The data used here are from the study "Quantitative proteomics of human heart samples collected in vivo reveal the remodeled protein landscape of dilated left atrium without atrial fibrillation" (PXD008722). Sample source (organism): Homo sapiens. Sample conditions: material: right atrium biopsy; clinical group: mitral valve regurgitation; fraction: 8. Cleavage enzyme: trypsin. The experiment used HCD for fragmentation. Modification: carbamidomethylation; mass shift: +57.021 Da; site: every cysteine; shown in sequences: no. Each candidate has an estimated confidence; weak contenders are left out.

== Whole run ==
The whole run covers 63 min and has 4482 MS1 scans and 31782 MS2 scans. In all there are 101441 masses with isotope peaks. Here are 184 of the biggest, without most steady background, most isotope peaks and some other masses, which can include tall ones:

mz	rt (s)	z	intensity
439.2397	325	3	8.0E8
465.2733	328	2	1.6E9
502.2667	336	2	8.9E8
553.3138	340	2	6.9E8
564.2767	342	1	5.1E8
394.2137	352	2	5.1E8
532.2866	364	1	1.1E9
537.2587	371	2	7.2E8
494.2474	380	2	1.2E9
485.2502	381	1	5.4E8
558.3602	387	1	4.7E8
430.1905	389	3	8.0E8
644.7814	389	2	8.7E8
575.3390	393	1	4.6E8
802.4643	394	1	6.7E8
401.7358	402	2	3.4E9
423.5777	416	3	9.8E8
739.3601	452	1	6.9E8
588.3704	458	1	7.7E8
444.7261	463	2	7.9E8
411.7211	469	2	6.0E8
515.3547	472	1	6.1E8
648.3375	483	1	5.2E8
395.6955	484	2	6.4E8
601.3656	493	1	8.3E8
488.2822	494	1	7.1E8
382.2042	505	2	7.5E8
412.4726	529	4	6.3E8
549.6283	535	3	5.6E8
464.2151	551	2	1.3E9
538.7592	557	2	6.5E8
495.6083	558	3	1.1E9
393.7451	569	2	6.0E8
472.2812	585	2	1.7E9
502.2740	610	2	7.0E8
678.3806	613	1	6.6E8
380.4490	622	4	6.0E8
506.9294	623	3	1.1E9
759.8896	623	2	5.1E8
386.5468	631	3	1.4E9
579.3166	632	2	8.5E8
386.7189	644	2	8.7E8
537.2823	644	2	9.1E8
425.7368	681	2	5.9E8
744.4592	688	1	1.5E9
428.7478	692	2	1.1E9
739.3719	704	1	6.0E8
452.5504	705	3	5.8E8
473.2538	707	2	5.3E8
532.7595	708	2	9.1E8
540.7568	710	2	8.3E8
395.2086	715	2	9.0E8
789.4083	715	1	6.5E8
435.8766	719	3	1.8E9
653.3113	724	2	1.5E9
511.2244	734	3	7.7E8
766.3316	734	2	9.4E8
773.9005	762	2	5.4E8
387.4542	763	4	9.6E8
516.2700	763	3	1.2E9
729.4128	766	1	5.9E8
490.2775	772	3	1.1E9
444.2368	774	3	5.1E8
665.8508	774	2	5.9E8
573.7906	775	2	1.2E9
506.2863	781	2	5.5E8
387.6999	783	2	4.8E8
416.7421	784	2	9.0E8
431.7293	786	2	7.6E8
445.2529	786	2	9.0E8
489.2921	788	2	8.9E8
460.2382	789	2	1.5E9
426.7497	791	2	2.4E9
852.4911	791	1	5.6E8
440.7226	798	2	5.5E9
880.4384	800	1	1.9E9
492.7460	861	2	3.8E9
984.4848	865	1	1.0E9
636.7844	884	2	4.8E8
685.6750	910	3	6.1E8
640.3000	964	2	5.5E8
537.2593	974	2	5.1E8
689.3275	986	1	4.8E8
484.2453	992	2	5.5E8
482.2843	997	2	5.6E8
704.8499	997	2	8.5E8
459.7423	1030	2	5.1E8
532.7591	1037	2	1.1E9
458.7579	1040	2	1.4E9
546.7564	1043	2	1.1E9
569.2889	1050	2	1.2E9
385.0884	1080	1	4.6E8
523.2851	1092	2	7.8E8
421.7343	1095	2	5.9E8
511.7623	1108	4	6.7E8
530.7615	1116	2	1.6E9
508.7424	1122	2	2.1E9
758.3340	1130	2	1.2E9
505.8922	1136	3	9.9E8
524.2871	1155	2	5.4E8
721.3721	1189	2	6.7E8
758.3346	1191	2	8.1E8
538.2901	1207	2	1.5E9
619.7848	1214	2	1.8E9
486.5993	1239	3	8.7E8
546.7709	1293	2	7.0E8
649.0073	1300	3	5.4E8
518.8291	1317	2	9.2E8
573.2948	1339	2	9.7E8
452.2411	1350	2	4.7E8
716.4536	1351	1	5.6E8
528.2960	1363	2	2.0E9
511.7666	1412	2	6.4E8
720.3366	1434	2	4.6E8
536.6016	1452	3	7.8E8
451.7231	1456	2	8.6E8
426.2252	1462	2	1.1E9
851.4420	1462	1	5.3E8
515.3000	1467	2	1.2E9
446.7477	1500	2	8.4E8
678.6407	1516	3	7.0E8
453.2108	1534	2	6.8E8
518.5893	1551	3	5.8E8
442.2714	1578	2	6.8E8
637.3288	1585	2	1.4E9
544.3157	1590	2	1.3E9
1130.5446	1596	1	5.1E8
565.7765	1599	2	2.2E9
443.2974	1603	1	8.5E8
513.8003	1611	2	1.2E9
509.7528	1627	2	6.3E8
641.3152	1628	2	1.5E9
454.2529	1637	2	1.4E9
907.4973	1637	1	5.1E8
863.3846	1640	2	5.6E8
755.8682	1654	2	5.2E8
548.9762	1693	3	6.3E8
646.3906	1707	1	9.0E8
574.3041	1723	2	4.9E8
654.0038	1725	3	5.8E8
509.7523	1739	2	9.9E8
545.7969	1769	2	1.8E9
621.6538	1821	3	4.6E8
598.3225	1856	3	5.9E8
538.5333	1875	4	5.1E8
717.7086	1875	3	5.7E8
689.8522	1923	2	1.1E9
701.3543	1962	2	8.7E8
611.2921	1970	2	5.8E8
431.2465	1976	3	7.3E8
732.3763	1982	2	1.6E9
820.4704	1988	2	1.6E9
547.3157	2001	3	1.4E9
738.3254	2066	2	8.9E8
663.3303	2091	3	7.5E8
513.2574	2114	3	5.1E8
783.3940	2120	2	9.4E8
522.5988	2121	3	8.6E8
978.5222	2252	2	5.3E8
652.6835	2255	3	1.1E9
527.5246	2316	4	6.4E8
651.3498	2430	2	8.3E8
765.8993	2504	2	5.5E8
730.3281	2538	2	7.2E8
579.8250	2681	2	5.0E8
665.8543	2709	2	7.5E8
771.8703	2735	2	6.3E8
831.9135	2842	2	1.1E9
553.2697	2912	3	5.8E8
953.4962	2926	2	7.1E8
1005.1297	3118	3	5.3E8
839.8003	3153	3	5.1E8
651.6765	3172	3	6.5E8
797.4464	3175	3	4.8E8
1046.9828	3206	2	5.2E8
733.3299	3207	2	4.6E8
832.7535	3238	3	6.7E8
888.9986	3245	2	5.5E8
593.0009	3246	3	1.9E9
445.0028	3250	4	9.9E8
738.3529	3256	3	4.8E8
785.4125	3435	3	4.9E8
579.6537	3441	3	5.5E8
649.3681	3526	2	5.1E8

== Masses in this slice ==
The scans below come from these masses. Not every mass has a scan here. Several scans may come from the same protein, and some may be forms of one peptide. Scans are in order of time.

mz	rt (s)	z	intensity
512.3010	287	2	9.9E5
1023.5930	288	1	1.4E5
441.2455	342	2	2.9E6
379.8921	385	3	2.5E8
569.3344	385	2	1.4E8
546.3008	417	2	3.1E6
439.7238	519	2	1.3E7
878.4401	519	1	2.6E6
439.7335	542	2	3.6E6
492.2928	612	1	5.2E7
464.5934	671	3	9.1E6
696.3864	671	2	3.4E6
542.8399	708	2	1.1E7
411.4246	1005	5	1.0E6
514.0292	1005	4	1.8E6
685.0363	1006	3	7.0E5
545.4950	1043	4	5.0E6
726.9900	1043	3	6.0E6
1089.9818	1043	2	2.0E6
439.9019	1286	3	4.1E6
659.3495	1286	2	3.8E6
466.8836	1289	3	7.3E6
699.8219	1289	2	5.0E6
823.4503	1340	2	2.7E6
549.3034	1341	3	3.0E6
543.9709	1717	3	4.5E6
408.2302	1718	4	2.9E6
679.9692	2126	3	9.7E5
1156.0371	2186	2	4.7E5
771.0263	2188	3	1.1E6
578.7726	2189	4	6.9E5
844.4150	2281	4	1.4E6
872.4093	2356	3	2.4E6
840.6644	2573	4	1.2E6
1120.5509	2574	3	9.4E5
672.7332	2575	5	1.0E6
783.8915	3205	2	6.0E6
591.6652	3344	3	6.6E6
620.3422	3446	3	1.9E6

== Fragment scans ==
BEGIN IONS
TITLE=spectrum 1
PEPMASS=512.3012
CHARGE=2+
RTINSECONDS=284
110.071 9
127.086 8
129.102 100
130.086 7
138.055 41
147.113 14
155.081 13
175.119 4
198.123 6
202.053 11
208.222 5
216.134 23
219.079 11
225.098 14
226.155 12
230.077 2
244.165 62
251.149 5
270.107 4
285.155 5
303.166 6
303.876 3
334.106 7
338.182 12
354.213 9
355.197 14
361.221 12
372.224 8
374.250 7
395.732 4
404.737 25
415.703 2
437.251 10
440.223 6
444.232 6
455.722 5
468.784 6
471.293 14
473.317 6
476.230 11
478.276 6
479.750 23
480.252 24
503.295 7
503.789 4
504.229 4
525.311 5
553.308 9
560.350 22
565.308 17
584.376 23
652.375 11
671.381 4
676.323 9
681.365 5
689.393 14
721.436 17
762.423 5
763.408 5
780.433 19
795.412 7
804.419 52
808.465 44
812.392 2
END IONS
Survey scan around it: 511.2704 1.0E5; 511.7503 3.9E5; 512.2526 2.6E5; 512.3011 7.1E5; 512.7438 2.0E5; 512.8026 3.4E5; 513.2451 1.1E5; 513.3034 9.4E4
Peptide call: SKSHLVQPK
P(correct): 99%
Ion assignments: Imm-H 110.071, y(1)-H2O 129.102, y(1)-NH3 130.086, y(1) 147.113, b(2)-H2O 198.123, b(2) 216.134, int. SH 225.098, y(2)-H2O 226.155, y(2) 244.165, int. HL 251.149, b(3)-H2O 285.155, b(3) 303.166, int. SHL 338.182, y(3)-H2O 354.213, y(3)-NH3 355.197, y(6)++ 361.221, y(3) 372.224, y(7)-H2O++ 395.732, y(7)++ 404.737, int. SHLV 437.251, b(4) 440.223, y(8)++ 468.784, y(4) 471.293, int. HLVQ 478.276, precursor-H2O++ 503.295, precursor-NH3++ 503.789, a(5) 525.311, b(5) 553.308, y(5) 584.376, b(6) 652.375, y(6) 721.436, b(7)-H2O 762.423, b(7)-NH3 763.408, b(7) 780.433, y(7) 808.465
Further peaks fit a co-eluting peptide: AM(+15.99)DESVARK (2+), giving b(2) 219.079, b(3) 334.106, y(3) 374.250, y(4) 473.317, y(5) 560.350, y(6) 689.393, y(7) 804.419

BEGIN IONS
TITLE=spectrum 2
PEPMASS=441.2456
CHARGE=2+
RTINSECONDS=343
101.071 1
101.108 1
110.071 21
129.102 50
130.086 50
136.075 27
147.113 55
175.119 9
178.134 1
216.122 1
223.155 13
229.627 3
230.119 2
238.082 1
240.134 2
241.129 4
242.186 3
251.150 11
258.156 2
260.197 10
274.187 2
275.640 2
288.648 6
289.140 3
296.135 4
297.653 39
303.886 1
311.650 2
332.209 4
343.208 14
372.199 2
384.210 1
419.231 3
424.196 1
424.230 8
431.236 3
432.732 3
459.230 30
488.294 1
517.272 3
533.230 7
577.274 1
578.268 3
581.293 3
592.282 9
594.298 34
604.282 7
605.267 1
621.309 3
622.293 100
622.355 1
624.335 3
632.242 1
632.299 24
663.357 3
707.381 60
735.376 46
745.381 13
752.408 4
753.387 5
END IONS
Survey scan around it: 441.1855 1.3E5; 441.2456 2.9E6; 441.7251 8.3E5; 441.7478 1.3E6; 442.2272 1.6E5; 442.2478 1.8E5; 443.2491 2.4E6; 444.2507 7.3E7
Peptide call: TRNSYIK
P(correct): 98%
Ion assignments: Imm-K 101.108, y(1)-H2O 129.102, y(1)-NH3 130.086, Imm-Y 136.075, y(1) 147.113, b(4)++ 230.119, b(2)-NH3 241.129, y(2)-H2O 242.186, b(2) 258.156, y(2) 260.197, b(5)++ 311.650, b(3) 372.199, a(4) 431.236, precursor-NH3++ 432.732, b(4) 459.230, a(5) 594.298, b(5)-H2O 604.282, b(5)-NH3 605.267, b(5) 622.293, y(5) 624.335, a(6) 707.381, b(6) 735.376

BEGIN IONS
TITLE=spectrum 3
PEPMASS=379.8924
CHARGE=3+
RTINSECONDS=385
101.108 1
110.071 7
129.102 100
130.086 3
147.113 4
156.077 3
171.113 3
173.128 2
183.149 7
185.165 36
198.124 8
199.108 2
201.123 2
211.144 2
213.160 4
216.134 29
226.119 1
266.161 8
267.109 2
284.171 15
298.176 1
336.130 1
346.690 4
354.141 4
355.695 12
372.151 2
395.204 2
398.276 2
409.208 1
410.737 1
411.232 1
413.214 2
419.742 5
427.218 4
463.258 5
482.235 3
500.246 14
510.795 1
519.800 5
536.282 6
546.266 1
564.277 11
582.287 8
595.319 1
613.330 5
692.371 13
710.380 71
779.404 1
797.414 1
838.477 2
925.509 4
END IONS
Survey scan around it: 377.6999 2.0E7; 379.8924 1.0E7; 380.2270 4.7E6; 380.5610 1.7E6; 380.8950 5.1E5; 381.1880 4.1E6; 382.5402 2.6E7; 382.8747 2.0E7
Peptide call: VISKPISEHK
P(correct): 99%
Ion assignments: Imm-K 101.108, Imm-H 110.071, y(1)-H2O 129.102, y(1)-NH3 130.086, y(1) 147.113, int. IS-CO 173.128, int. PI-CO 183.149, a(2) 185.165, int. SK-H2O 198.124, int. IS 201.123, int. PI 211.144, b(2) 213.160, int. SK 216.134, y(2)-H2O 266.161, int. EH 267.109, y(2) 284.171, int. PIS 298.176, int. SEH-H2O 336.130, y(6)-H2O++ 346.690, int. SEH 354.141, y(6)++ 355.695, y(3)-H2O 395.204, y(7)-H2O++ 410.737, y(7)-NH3++ 411.232, y(3) 413.214, y(7)++ 419.742, int. PISE 427.218, y(8)++ 463.258, y(4)-H2O 482.235, y(4) 500.246, y(9)-H2O++ 510.795, y(9)++ 519.800, int. PISEH 564.277, y(5)-H2O 595.319, y(5) 613.330, y(6)-H2O 692.371, y(6) 710.380, y(7) 838.477, y(8) 925.509

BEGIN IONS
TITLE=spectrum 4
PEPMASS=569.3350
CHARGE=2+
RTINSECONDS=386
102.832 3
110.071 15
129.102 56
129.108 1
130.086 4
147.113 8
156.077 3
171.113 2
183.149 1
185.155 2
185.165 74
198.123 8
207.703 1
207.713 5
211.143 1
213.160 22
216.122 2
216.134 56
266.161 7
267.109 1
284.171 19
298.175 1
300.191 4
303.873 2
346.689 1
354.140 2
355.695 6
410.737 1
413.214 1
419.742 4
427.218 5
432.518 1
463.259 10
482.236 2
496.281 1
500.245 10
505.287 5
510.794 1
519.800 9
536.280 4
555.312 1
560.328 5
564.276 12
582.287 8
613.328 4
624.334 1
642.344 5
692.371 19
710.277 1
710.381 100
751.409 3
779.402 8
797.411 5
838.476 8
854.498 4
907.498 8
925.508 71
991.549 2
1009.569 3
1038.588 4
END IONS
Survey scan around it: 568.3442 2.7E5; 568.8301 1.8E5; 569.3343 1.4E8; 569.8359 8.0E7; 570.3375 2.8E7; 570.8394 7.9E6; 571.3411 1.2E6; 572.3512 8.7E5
The same neutral mass as scan 3, at another charge and at about the same time. Recurring here: that scan's y(5), y(6), y(6)++, y(7), y(7)++, y(8), y(8)++ and y(9)++.
Peptide call: VISKPISEHK
P(correct): 99%
Ion assignments: Imm-H 110.071, y(1)-H2O 129.102, y(1)-NH3 130.086, y(1) 147.113, int. PI-CO 183.149, a(2) 185.165, int. SK-H2O 198.123, int. PI 211.143, b(2) 213.160, int. SK 216.134, y(2)-H2O 266.161, int. EH 267.109, y(2) 284.171, int. PIS 298.175, b(3) 300.191, y(6)-H2O++ 346.689, int. SEH 354.140, y(6)++ 355.695, y(7)-H2O++ 410.737, y(3) 413.214, y(7)++ 419.742, int. PISE 427.218, y(8)++ 463.259, y(4)-H2O 482.236, b(9)++ 496.281, y(4) 500.245, y(9)-H2O++ 510.794, y(9)++ 519.800, precursor-H2O++ 560.328, int. PISEH 564.276, y(5) 613.328, y(6)-H2O 692.371, y(6) 710.381, y(7) 838.476, b(8) 854.498, y(8)-H2O 907.498, y(8) 925.508, b(9) 991.549, y(9) 1038.588

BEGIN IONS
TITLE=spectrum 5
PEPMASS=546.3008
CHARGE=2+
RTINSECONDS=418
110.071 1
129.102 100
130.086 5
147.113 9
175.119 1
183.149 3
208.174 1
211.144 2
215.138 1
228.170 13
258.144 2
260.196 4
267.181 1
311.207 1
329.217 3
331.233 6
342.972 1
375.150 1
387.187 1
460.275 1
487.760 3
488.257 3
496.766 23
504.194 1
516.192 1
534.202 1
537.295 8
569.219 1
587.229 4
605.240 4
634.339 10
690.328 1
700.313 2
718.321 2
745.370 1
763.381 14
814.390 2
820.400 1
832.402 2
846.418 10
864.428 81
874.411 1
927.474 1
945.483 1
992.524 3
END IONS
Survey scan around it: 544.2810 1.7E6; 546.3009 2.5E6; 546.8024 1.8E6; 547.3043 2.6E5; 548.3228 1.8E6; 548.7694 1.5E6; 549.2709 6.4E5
Peptide call: VKTESSEALK
P(correct): 99%
Ion assignments: y(1)-H2O 129.102, y(1)-NH3 130.086, y(1) 147.113, b(2)-NH3 211.144, b(2) 228.170, y(2) 260.196, b(3)-H2O 311.207, b(3) 329.217, y(3) 331.233, int. SSEA 375.150, y(4) 460.275, y(9)-H2O++ 487.760, y(9)-NH3++ 488.257, y(9)++ 496.766, precursor-H2O++ 537.295, y(6) 634.339, y(7)-H2O 745.370, y(7) 763.381, b(8)-H2O 814.390, b(8) 832.402, y(8)-H2O 846.418, y(8) 864.428, b(9)-H2O 927.474, b(9) 945.483, y(9) 992.524

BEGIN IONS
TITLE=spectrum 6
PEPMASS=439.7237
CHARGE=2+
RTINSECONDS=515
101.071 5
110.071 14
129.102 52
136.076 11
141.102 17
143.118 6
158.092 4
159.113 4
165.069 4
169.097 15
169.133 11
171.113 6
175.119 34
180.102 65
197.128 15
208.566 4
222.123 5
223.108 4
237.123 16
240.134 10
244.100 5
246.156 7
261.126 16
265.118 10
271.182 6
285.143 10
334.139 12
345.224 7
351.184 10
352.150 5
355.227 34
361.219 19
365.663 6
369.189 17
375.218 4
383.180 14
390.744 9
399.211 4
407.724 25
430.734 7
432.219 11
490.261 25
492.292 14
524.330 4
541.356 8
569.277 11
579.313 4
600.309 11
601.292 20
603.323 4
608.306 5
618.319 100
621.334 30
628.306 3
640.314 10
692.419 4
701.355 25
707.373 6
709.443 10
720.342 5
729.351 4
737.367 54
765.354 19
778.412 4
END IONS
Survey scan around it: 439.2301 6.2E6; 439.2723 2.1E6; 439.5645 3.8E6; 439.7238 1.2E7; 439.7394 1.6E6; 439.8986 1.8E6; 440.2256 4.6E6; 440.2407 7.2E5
Peptide call: LM(+15.99)QESVR
P(correct): 98%
Ion assignments: Imm-Q 101.071, y(1)-NH3 158.092, y(1) 175.119, b(2)-CH4SO 197.128, y(4)-NH3++ 237.123, b(2) 261.126, y(6)-CH4SO++ 351.184, y(3) 361.219, y(6)++ 383.180, precursor-CH4SO++ 407.724, y(4) 490.261, y(5)-H2O 600.309, y(5)-NH3 601.292, y(5) 618.319, y(6)-CH4SO 701.355, y(6) 765.354

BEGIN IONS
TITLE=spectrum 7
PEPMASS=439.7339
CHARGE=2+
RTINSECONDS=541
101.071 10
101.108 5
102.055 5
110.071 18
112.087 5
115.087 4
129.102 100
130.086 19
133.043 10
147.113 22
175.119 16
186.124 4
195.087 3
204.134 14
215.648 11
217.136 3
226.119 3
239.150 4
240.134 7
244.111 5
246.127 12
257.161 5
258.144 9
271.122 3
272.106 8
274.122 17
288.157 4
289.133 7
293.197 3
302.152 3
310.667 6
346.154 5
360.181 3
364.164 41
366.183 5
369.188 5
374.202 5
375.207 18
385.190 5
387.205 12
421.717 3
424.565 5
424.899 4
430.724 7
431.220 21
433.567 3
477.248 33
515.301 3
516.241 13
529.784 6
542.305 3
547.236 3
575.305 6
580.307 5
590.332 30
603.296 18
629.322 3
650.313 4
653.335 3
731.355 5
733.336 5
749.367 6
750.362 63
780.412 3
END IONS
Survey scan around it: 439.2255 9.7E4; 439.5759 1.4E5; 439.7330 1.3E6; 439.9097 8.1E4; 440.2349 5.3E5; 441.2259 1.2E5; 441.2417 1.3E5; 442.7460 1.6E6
Peptide call: KCILCGK
P(correct): 90%
Next best: KCIICGK (10%)
Mass alone cannot separate the I and L versions.
Ion assignments, assuming the first: a(1) 101.108, y(1)-H2O 129.102, y(1)-NH3 130.086, Imm-C(cam) 133.043, y(1) 147.113, y(2)-H2O 186.124, y(2) 204.134, int. CI-CO 246.127, b(2)-H2O 271.122, b(2)-NH3 272.106, int. CI 274.122, b(2) 289.133, y(3)-H2O 346.154, y(3) 364.164, b(3)-NH3 385.190, int. CIL 387.205, precursor-H2O++ 430.724, precursor-NH3++ 431.220, y(4) 477.248, b(4) 515.301, int. CILC 547.236, y(5) 590.332, y(6)-NH3 733.336, y(6) 750.362

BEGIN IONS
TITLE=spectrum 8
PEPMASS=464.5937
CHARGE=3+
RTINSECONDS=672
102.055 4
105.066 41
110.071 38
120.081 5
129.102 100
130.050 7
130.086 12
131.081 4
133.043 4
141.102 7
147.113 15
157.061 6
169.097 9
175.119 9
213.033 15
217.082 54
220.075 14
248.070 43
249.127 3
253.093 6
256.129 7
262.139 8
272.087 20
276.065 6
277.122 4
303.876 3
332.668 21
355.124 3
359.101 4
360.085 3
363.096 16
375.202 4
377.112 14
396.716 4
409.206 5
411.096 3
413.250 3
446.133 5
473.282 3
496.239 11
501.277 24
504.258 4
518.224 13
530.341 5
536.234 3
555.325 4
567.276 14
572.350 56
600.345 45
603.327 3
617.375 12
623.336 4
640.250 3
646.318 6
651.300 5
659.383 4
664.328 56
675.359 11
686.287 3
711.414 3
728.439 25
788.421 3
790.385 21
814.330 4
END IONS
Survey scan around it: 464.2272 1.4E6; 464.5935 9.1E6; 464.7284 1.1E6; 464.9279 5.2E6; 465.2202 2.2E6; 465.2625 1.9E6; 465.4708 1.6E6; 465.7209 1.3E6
Peptide call: RVTSGVKPASFDK
P(correct): 99%
Ion assignments: b(2)-NH3++ 120.081, y(1)-H2O 129.102, y(1)-NH3 130.086, y(1) 147.113, int. PAS 256.129, y(2) 262.139, y(6)++ 332.668, y(7)++ 396.716, y(3) 409.206, b(8)++ 413.250, a(5) 473.282, y(4) 496.239, b(5) 501.277, int. PASFD 518.224, y(5) 567.276, a(6) 572.350, b(6) 600.345, b(12)++ 623.336, y(6)-H2O 646.318, y(6) 664.328, b(7)-NH3 711.414, b(7) 728.439

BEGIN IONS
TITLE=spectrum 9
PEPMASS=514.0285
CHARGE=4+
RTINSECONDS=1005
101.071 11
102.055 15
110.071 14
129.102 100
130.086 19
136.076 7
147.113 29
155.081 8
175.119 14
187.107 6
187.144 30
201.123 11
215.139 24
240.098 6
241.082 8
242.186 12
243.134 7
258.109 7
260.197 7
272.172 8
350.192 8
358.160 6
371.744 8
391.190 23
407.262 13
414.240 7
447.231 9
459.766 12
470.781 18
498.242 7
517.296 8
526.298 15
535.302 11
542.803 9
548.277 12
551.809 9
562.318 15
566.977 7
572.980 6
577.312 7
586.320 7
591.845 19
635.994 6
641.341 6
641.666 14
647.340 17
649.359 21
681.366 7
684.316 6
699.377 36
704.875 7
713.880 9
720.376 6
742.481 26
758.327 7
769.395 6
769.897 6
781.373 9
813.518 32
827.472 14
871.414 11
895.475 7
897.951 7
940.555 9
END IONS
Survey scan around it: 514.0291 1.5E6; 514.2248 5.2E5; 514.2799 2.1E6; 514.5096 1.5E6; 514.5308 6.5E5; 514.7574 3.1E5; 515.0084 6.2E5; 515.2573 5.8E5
Peptide call: IKQEQEDLELKHNSTLK
P(correct): 99%
Ion assignments: Imm-Q 101.071, Imm-E 102.055, Imm-H 110.071, y(1)-H2O 129.102, y(1)-NH3 130.086, y(1) 147.113, b(2) 242.186, y(2) 260.197, y(6)++ 350.192, int. EDL 358.160, y(7)++ 414.240, y(8)++ 470.781, y(9)-H2O++ 526.298, y(9)++ 535.302, y(5) 562.318, y(10)++ 591.845, y(16)+++ 647.340, y(11)++ 649.359, y(6)-H2O 681.366, y(6) 699.377, y(12)-H2O++ 704.875, y(12)++ 713.880, y(13)-NH3++ 769.395, y(13)-NH3++ isotope 769.897, y(7) 827.472, b(7) 871.414, y(15)-NH3++ 897.951, y(8) 940.555

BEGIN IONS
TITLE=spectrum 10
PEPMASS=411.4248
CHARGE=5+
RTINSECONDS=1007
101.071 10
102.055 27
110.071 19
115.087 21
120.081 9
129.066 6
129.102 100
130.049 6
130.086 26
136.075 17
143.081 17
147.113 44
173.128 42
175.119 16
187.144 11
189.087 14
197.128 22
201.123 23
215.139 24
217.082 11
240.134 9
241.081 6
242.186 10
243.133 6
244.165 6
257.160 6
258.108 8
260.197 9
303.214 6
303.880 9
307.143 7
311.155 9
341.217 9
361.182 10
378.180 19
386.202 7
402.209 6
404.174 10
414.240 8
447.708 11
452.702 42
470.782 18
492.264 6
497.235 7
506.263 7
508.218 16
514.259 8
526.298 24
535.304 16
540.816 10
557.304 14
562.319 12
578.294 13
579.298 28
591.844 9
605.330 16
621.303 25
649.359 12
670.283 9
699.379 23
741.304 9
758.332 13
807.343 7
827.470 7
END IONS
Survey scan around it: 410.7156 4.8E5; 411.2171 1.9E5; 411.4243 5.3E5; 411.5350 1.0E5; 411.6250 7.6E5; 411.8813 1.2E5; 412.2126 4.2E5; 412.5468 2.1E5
The same neutral mass as scan 9, at another charge and at about the same time. The peaks in common include that scan's y(5), y(6), y(7), y(7)++, y(8)++, y(9)++, y(10)++ and y(11)++.
Peptide call: IKQEQEDLELKHNSTLK
P(correct): 99%
Ion assignments: Imm-Q 101.071, Imm-E 102.055, Imm-H 110.071, y(1)-H2O 129.102, y(1)-NH3 130.086, y(1) 147.113, b(2) 242.186, y(2) 260.197, int. KQE 386.202, y(7)++ 414.240, y(8)++ 470.782, int. KQEQ 514.259, y(9)-H2O++ 526.298, y(9)++ 535.304, y(5) 562.319, y(10)++ 591.844, y(11)++ 649.359, y(6) 699.379, y(7) 827.470

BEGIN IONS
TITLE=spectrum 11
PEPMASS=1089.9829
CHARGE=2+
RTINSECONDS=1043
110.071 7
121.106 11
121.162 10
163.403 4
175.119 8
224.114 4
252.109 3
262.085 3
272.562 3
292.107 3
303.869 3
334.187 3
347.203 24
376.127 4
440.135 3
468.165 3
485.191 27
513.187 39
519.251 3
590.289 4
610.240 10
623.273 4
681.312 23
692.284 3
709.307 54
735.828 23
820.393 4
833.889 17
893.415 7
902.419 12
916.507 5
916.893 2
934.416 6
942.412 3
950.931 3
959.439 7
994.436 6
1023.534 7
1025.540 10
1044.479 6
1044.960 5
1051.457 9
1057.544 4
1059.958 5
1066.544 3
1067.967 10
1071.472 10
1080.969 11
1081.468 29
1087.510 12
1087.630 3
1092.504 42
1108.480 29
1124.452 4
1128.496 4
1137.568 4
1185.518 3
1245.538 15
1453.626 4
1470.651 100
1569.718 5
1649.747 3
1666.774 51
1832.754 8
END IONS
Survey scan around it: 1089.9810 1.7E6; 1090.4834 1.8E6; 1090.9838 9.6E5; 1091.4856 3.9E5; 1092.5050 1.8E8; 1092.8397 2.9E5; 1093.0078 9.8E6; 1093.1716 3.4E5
Peptide call: TCNHPVPQHGGPFCAGDATR
P(correct): 99%
Ion assignments: Imm-H 110.071, y(1) 175.119, int. NH-CO 224.114, int. NH 252.109, b(2) 262.085, int. HPV 334.187, y(3) 347.203, b(3) 376.127, a(4) 485.191, b(4) 513.187, y(5) 519.251, y(6) 590.289, b(5) 610.240, y(12)++ 623.273, a(6) 681.312, b(6)-NH3 692.284, b(6) 709.307, y(14)++ 735.828, y(16)++ 833.889, y(17)-H2O++ 893.415, y(17)++ 902.419, b(8) 934.416, y(18)-NH3++ 950.931, y(18)++ 959.439, y(9) 994.436, y(10) 1051.457, b(9) 1071.472, precursor-H2O++ 1080.969, precursor-NH3++ 1081.468, y(11) 1108.480, b(10) 1128.496, b(11) 1185.518, y(12) 1245.538, y(14)-NH3 1453.626, y(14) 1470.651, y(15) 1569.718, y(16)-NH3 1649.747, y(16) 1666.774, b(17) 1832.754

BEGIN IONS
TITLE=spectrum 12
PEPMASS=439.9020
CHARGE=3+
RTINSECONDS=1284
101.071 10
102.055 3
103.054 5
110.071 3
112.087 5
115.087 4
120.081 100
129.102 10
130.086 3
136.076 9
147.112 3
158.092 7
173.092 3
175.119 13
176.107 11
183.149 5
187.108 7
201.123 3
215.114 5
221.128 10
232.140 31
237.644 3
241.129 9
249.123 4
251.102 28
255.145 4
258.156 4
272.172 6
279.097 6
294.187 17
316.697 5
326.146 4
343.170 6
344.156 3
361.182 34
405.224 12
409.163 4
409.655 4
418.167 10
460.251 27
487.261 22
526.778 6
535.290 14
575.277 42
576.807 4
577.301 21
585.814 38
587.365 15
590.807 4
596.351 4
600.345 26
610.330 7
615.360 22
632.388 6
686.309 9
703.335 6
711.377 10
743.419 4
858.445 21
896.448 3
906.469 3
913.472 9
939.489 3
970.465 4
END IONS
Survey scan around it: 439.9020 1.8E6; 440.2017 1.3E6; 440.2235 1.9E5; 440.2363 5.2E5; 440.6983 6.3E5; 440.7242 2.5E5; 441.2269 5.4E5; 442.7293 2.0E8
Peptide call: FTRPLQDVEGR
P(correct): 99%
Ion assignments: Imm-Q 101.071, Imm-E 102.055, Imm-R-NH3 112.087, Imm-F 120.081, y(1)-NH3 158.092, y(1) 175.119, y(2)-NH3 215.114, a(2) 221.128, y(2) 232.140, b(2) 249.123, int. TR 258.156, y(3)-H2O 343.170, y(3)-NH3 344.156, y(3) 361.182, b(3) 405.224, y(4) 460.251, y(9)-NH3++ 526.778, y(9)++ 535.290, y(5) 575.277, y(10)-H2O++ 576.807, y(10)-NH3++ 577.301, y(10)++ 585.814, a(5) 587.365, b(5) 615.360, y(6)-NH3 686.309, y(6) 703.335, b(6) 743.419, b(7) 858.445, y(8)-NH3 896.448, y(8) 913.472

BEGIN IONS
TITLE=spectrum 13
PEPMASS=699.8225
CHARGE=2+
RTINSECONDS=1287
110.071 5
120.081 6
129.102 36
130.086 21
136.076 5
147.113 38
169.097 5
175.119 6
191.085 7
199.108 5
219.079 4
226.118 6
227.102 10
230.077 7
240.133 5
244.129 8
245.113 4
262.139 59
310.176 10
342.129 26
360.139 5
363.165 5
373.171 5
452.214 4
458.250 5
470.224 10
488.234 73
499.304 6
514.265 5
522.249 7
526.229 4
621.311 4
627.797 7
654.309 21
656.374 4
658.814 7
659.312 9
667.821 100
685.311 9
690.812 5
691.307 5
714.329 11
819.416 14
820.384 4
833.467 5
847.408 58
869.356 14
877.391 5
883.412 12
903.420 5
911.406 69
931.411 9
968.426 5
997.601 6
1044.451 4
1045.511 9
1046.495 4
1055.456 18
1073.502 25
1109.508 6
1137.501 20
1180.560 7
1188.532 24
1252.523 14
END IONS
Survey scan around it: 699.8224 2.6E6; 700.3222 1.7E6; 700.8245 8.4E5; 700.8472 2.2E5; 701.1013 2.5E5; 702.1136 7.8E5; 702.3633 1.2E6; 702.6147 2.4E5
Peptide call: M(+15.99)AFRYPEPEDK
P(correct): 99%
Ion assignments: Imm-F 120.081, y(1)-H2O 129.102, y(1)-NH3 130.086, Imm-Y 136.076, y(1) 147.113, a(2) 191.085, int. PE-CO 199.108, b(2) 219.079, int. PE 227.102, y(2)-H2O 244.129, y(2)-NH3 245.113, y(2) 262.139, int. PED 342.129, y(3)-H2O 373.171, b(4)-CH4SO 458.250, y(4)-H2O 470.224, y(4) 488.234, b(4) 522.249, b(5)-CH4SO 621.311, precursor-CH4SO++ 667.821, b(5) 685.311, precursor-H2O++ 690.812, precursor-NH3++ 691.307, y(6) 714.329, b(7)-CH4SO 847.408, y(7) 877.391, a(7) 883.412, b(7) 911.406, b(9)-CH4SO 1073.502, a(9) 1109.508, b(9) 1137.501, y(9) 1180.560, b(10)-CH4SO 1188.532, b(10) 1252.523

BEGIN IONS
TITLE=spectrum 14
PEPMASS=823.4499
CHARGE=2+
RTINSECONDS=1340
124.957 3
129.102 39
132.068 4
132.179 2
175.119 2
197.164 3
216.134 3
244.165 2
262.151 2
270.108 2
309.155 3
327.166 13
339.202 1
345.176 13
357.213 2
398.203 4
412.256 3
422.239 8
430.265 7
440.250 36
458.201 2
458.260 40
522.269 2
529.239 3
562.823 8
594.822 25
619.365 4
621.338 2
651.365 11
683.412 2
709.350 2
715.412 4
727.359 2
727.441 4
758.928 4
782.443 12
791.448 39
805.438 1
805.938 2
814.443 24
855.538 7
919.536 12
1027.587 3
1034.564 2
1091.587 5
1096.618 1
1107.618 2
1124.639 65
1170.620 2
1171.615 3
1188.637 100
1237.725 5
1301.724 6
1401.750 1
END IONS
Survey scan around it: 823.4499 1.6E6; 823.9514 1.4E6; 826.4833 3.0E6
Peptide call: ESKLPGDKGLVLM(+15.99)SR
P(correct): 99%
Ion assignments: y(1) 175.119, int. SK 216.134, y(2) 262.151, int. PGD 270.108, b(3)-H2O 327.166, b(3) 345.176, int. PGDK 398.203, a(4) 430.265, b(4)-H2O 440.250, b(4) 458.260, y(4) 522.269, b(11)++ 562.823, y(11)++ 594.822, b(12)++ 619.365, y(5) 621.338, y(12)++ 651.365, y(13)-CH4SO++ 683.412, b(7)-H2O 709.350, y(13)++ 715.412, b(7) 727.359, y(7)-CH4SO 727.441, y(14)++ 758.928, y(7) 791.448, precursor-H2O++ 814.443, y(8)-CH4SO 855.538, y(8) 919.536, y(10)-CH4SO 1027.587, y(9) 1034.564, y(10) 1091.587, b(11) 1124.639, y(11)-H2O 1170.620, y(11)-NH3 1171.615, y(11) 1188.637, y(12)-CH4SO 1237.725, y(12) 1301.724

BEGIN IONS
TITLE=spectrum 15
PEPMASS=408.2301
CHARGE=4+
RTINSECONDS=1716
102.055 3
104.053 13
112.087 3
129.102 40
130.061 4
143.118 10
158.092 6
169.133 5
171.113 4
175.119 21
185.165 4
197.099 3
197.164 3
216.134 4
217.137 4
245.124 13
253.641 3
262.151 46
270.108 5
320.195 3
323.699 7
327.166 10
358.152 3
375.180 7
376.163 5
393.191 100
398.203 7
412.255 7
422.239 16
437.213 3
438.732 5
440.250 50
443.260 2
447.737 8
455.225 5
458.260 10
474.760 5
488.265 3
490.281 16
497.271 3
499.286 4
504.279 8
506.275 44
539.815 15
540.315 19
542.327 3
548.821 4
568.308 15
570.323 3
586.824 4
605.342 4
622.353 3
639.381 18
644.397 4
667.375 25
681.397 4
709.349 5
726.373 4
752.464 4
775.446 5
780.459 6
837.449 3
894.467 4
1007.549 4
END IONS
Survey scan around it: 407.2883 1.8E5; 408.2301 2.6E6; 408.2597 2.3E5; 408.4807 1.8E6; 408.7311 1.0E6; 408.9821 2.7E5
Against scan 14, the neutral mass is about 15.99 Da lighter. Shared peaks include that scan's b(4), y(1) and y(2). Moved by the same mass, divided by the ion's charge: that scan's y(4) to 506.275, y(5) to 605.342, y(7) to 775.446, y(11)++ to 586.824.
Peptide call: ESKLPGDKGLVLMSR
P(correct): 99%
Ion assignments: a(1) 102.055, Imm-M 104.053, Imm-R-NH3 112.087, int. GL-CO 143.118, y(1)-NH3 158.092, int. GL 171.113, y(1) 175.119, y(3)++ 197.099, int. SK 216.134, y(2)-NH3 245.124, y(4)++ 253.641, y(2) 262.151, int. PGD 270.108, b(3)-H2O 327.166, y(3)-H2O 375.180, y(3)-NH3 376.163, y(3) 393.191, int. PGDK 398.203, b(4)-H2O 440.250, b(9)-H2O++ 447.737, int. PGDKG 455.225, b(4) 458.260, y(4)-H2O 488.265, b(10)-H2O++ 504.279, y(4) 506.275, int. PGDKGL 568.308, y(11)++ 586.824, y(5) 605.342, b(7)-H2O 709.349, y(7) 775.446, b(8)-H2O 837.449, b(9)-H2O 894.467, b(10)-H2O 1007.549

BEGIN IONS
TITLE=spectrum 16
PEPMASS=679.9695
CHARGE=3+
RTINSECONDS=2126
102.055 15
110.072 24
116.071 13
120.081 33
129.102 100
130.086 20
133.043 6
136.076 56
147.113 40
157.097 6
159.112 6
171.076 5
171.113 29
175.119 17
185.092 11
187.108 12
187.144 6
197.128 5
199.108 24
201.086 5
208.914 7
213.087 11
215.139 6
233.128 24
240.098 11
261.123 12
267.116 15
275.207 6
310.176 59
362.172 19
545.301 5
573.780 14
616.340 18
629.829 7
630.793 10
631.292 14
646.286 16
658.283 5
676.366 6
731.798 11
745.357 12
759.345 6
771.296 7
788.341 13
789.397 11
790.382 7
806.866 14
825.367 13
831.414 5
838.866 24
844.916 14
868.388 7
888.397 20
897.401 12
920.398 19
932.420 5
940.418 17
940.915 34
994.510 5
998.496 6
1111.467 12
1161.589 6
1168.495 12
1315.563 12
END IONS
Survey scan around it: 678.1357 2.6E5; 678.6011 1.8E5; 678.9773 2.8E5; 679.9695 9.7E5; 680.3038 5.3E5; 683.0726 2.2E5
Peptide call: TPYTIM(+15.99)FGPDKCGEDYK
P(correct): 99%
Ion assignments: Imm-E 102.055, Imm-F 120.081, y(1)-H2O 129.102, y(1)-NH3 130.086, Imm-C(cam) 133.043, Imm-Y 136.076, y(1) 147.113, a(2) 171.113, b(2) 199.108, y(2) 310.176, b(3) 362.172, y(16)+++ 646.286, y(11)++ 658.283, y(12)++ 731.798, y(6) 771.296, y(13)++ 788.341, y(14)-CH4SO++ 806.866, y(14)++ 838.866, y(15)-CH4SO++ 888.397, y(15)++ 920.398, y(9) 1111.467, y(10) 1168.495, y(11) 1315.563

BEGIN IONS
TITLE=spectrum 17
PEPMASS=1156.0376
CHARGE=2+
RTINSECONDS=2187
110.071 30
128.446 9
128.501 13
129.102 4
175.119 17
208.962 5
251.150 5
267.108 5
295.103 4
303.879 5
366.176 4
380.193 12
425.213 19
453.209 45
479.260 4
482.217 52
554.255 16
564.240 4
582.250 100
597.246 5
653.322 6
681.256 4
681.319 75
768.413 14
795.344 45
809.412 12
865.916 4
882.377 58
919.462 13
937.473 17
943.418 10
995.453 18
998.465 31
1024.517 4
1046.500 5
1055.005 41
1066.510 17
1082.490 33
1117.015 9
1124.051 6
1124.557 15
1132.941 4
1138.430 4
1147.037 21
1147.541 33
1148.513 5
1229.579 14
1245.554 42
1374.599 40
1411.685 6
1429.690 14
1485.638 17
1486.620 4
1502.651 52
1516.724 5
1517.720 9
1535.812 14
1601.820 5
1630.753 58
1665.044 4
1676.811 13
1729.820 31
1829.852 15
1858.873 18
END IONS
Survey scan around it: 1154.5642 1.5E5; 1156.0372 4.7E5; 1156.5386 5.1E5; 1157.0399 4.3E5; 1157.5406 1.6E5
Peptide call: SDLHEVKQEYSISPTDFCR
P(correct): 99%
Ion assignments: Imm-H 110.071, y(1) 175.119, int. LH 251.150, int. HE 267.108, int. DLH 366.176, int. LHE 380.193, a(4) 425.213, b(4) 453.209, int. LHEV 479.260, y(3) 482.217, a(5) 554.255, b(5)-H2O 564.240, b(5) 582.250, y(4) 597.246, a(6) 653.322, b(6) 681.319, y(6) 795.344, b(7) 809.412, y(7) 882.377, b(8)-H2O 919.462, b(8) 937.473, y(8) 995.453, y(16)++ 998.465, y(17)-NH3++ 1046.500, y(17)++ 1055.005, b(9) 1066.510, y(9) 1082.490, precursor-H2O++ 1147.037, precursor-H2O++ isotope 1147.541, b(10) 1229.579, y(10) 1245.554, y(11) 1374.599, b(12)-H2O 1411.685, b(12) 1429.690, y(12)-NH3 1485.638, y(12) 1502.651, b(13) 1516.724, b(13) isotope 1517.720, y(13) 1630.753, y(14) 1729.820, b(16) 1829.852, y(15) 1858.873

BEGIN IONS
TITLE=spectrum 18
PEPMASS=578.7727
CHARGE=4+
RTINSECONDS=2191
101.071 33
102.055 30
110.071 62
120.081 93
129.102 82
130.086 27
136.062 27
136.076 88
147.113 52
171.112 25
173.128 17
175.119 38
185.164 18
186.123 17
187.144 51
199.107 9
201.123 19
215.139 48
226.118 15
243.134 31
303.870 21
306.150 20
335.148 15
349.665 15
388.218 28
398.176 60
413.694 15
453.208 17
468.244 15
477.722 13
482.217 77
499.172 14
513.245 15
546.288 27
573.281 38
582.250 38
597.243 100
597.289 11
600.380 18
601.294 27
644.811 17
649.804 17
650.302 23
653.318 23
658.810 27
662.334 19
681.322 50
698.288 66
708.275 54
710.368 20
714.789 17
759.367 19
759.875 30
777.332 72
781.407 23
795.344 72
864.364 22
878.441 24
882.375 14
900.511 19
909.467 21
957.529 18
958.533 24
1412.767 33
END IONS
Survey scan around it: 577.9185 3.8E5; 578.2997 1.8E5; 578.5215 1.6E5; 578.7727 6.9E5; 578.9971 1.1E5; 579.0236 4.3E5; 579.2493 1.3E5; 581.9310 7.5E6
Peptide call: SDLHEVKQEYSISPTDFCR picked at isotope +1
P(correct): 99%
Ion assignments: Imm-Q 101.071, Imm-E 102.055, Imm-H 110.071, Imm-F 120.081, Imm-Y 136.076, int. PT-CO 171.112, int. SI-CO 173.128, y(1) 175.119, int. PT 199.107, int. SI 201.123, y(2) 335.148, y(6)++ 398.176, b(4) 453.208, y(3) 482.217, b(5) 582.250, y(4) 597.243, b(11)-H2O++ 649.804, b(11)-H2O++ isotope 650.302, b(11)++ 658.810, b(6) 681.322, y(5) 698.288, y(6)-H2O 777.332, y(6) 795.344, y(7)-H2O 864.364, y(7) 882.375

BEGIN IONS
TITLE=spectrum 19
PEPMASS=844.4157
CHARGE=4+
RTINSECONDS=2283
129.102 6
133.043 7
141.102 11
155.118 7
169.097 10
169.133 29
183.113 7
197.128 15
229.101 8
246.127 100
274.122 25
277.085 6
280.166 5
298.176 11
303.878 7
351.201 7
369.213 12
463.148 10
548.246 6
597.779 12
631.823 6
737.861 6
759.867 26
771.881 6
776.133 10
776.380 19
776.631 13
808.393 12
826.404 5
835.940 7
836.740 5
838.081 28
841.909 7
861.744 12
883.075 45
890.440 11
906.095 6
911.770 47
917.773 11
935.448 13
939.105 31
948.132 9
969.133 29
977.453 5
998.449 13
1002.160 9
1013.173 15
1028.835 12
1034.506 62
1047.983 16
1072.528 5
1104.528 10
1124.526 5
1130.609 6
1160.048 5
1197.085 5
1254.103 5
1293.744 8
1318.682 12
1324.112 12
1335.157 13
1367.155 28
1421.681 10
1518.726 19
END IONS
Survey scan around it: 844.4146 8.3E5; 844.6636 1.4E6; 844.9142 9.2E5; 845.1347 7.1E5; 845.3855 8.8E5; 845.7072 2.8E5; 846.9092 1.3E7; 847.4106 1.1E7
Peptide call: CLPVTAPENGKIVSSAM(+15.99)EPDREYHFGQAVR
P(correct): 90%
Ion assignments: a(1) 133.043, int. AP-CO 141.102, int. AP 169.097, int. PV-CO 169.133, int. PV 197.128, a(2) 246.127, b(2) 274.122, int. M(+15.99)E 277.085, int. PVT-H2O 280.166, int. PVT 298.176, int. PVTA 369.213, y(10)++ 631.823, y(12)++ 737.861, y(28)++++ 776.133, y(28)++++ isotope 776.380, y(28)++++ 2nd isotope 776.631, y(24)+++ 911.770, y(25)+++ 935.448, y(26)+++ 969.133, y(17)++ 998.449, y(27)+++ 1002.160, y(18)++ 1047.983, y(19)-CH4SO++ 1072.528, y(19)++ 1104.528, y(21)++ 1197.085, y(22)++ 1254.103, y(24)-CH4SO++ 1335.157, y(24)++ 1367.155

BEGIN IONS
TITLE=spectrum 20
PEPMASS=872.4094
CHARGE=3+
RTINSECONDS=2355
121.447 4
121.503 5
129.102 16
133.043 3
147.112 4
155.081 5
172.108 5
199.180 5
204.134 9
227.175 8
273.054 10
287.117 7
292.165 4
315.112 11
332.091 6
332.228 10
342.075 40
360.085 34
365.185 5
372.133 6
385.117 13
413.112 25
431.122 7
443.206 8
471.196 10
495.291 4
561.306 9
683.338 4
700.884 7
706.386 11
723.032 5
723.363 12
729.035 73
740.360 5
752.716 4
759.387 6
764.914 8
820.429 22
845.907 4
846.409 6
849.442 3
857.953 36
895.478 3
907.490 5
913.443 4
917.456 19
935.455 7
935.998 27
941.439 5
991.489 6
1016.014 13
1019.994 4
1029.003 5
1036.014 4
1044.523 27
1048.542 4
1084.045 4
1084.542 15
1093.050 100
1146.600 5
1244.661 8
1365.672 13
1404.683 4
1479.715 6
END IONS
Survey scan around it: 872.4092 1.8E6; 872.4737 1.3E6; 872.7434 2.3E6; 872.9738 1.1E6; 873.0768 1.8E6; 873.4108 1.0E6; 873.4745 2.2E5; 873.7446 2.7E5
Peptide call: unknown

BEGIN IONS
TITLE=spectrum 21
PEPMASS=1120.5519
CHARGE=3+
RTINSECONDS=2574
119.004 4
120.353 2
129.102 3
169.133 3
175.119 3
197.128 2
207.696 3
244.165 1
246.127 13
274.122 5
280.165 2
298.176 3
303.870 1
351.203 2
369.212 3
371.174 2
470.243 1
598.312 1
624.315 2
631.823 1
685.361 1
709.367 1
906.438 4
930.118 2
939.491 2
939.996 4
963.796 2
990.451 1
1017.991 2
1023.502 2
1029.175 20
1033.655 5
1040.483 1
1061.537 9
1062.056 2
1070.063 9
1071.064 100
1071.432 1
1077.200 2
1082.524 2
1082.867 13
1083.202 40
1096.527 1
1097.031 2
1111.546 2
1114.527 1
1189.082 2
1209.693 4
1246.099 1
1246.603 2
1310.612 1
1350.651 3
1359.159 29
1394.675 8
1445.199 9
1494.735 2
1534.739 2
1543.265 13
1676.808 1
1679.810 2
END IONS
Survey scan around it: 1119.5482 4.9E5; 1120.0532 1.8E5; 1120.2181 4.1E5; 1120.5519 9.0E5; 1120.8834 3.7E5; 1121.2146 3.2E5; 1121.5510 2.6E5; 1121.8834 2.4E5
Peptide call: CLPVTAPENGKIVSSAMEPDREYHFGQAVR picked at isotope +1
P(correct): 90%
Ion assignments: y(1) 175.119, a(2) 246.127, b(2) 274.122, int. PVT-H2O 280.165, int. PVT 298.176, int. PVTA 369.212, b(3) 371.174, b(4) 470.243, b(6)-H2O 624.315, y(10)++ 631.823, y(17)++ 990.451, y(28)+++ 1029.175, b(20)-NH3++ 1040.483, y(19)++ 1096.527, y(19)++ isotope 1097.031, precursor-NH3+++ 1114.527, y(21)++ 1189.082, y(22)++ 1246.099, y(22)++ isotope 1246.603, y(24)-NH3++ 1350.651, y(24)++ 1359.159, y(25)++ 1394.675, y(26)++ 1445.199, y(27)++ 1494.735, y(28)++ 1543.265, precursor++ 1679.810

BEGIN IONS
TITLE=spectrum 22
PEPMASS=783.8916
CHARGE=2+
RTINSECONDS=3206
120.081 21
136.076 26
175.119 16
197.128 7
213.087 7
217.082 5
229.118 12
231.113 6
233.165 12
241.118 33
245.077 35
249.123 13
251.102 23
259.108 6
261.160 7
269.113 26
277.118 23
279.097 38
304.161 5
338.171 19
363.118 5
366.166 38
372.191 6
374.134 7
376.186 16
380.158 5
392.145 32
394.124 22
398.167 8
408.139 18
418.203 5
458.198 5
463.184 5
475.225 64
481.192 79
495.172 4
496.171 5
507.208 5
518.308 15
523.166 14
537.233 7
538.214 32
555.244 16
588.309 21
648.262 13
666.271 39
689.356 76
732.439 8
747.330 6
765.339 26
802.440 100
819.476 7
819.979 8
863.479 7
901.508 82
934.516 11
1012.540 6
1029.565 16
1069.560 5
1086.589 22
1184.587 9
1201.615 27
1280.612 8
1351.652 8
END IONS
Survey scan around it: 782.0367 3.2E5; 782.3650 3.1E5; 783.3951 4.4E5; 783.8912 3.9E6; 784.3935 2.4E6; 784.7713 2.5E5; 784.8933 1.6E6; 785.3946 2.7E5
Peptide call: no confident match

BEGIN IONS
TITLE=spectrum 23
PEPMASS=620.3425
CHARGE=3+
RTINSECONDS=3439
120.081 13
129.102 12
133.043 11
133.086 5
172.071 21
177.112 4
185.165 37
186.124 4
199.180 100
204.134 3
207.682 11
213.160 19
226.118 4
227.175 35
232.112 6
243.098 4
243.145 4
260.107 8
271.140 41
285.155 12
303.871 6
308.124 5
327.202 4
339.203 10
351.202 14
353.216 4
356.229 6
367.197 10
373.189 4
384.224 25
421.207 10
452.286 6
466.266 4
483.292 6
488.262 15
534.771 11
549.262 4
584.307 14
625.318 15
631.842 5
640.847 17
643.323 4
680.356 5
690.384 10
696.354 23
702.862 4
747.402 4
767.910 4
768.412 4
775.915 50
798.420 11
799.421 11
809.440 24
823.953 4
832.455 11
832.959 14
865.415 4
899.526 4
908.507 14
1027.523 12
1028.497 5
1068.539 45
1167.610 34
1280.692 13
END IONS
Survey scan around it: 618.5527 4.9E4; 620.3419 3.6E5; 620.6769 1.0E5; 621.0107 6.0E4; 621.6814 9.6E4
Peptide call: not identified

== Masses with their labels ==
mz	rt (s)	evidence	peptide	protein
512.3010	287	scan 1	SKSHLVQPK	GOLGA4
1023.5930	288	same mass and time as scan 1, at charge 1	SKSHLVQPK	GOLGA4
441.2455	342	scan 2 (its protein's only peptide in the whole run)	TRNSYIK	NCEH1 (rests on one peptide)
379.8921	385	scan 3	VISKPISEHK	ME2
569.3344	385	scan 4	VISKPISEHK	ME2
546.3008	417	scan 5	VKTESSEALK	MAP1A
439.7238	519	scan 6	LM(+15.99)QESVR	DNAJC11
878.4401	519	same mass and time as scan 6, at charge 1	LM(+15.99)QESVR	DNAJC11
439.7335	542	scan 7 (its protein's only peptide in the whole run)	KCILCGK	MRPS18C (or a close relative) (rests on one peptide)
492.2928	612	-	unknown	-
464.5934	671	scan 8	RVTSGVKPASFDK	WNK1
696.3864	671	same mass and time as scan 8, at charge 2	RVTSGVKPASFDK	WNK1
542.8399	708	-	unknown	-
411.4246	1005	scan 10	IKQEQEDLELKHNSTLK	GOLGA4
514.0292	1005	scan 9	IKQEQEDLELKHNSTLK	GOLGA4
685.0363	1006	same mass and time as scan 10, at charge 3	IKQEQEDLELKHNSTLK	GOLGA4
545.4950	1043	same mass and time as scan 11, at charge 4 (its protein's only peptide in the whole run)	TCNHPVPQHGGPFCAGDATR	CFP (rests on one peptide)
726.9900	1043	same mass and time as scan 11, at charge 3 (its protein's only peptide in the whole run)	TCNHPVPQHGGPFCAGDATR	CFP (rests on one peptide)
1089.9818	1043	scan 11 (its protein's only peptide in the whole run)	TCNHPVPQHGGPFCAGDATR	CFP (rests on one peptide)
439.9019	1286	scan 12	FTRPLQDVEGR	OBSL1
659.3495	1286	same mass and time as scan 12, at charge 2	FTRPLQDVEGR	OBSL1
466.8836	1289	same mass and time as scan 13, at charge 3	M(+15.99)AFRYPEPEDK	ME2
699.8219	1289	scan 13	M(+15.99)AFRYPEPEDK	ME2
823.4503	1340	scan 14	ESKLPGDKGLVLM(+15.99)SR	CANX
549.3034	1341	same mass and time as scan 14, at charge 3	ESKLPGDKGLVLM(+15.99)SR	CANX
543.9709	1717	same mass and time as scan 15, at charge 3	ESKLPGDKGLVLMSR	CANX
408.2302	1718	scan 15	ESKLPGDKGLVLMSR	CANX
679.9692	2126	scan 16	TPYTIM(+15.99)FGPDKCGEDYK	CANX
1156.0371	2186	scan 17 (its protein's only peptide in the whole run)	SDLHEVKQEYSISPTDFCR	RHOT1 (rests on one peptide)
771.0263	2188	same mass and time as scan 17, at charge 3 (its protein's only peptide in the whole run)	SDLHEVKQEYSISPTDFCR	RHOT1 (rests on one peptide)
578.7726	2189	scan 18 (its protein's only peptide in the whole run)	SDLHEVKQEYSISPTDFCR picked at isotope +1	RHOT1 (rests on one peptide)
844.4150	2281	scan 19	CLPVTAPENGKIVSSAM(+15.99)EPDREYHFGQAVR	CFH
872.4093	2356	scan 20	unknown	-
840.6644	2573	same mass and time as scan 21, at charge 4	CLPVTAPENGKIVSSAMEPDREYHFGQAVR picked at isotope +1	CFH
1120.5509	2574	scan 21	CLPVTAPENGKIVSSAMEPDREYHFGQAVR picked at isotope +1	CFH
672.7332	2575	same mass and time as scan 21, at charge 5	CLPVTAPENGKIVSSAMEPDREYHFGQAVR picked at isotope +1	CFH
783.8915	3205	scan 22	unknown	-
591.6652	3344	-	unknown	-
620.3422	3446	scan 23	unknown	-

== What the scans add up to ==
- Scans 1, 9 and 10: 2 peptides of Golgin subfamily A member 4 (GOLGA4, Q13439). These scans cover residues 1908-1916 and 1979-1995 of its 2230 residues.
- Scans 3, 4 and 13: 2 peptides of NAD-dependent malic enzyme, mitochondrial (ME2, P23368). These scans cover residues 297-306 and 539-549 of its 584 residues.
- Scans 14, 15 and 16: 2 peptides of Calnexin (CANX, P27824). These scans cover residues 111-125 and 183-199 of its 592 residues.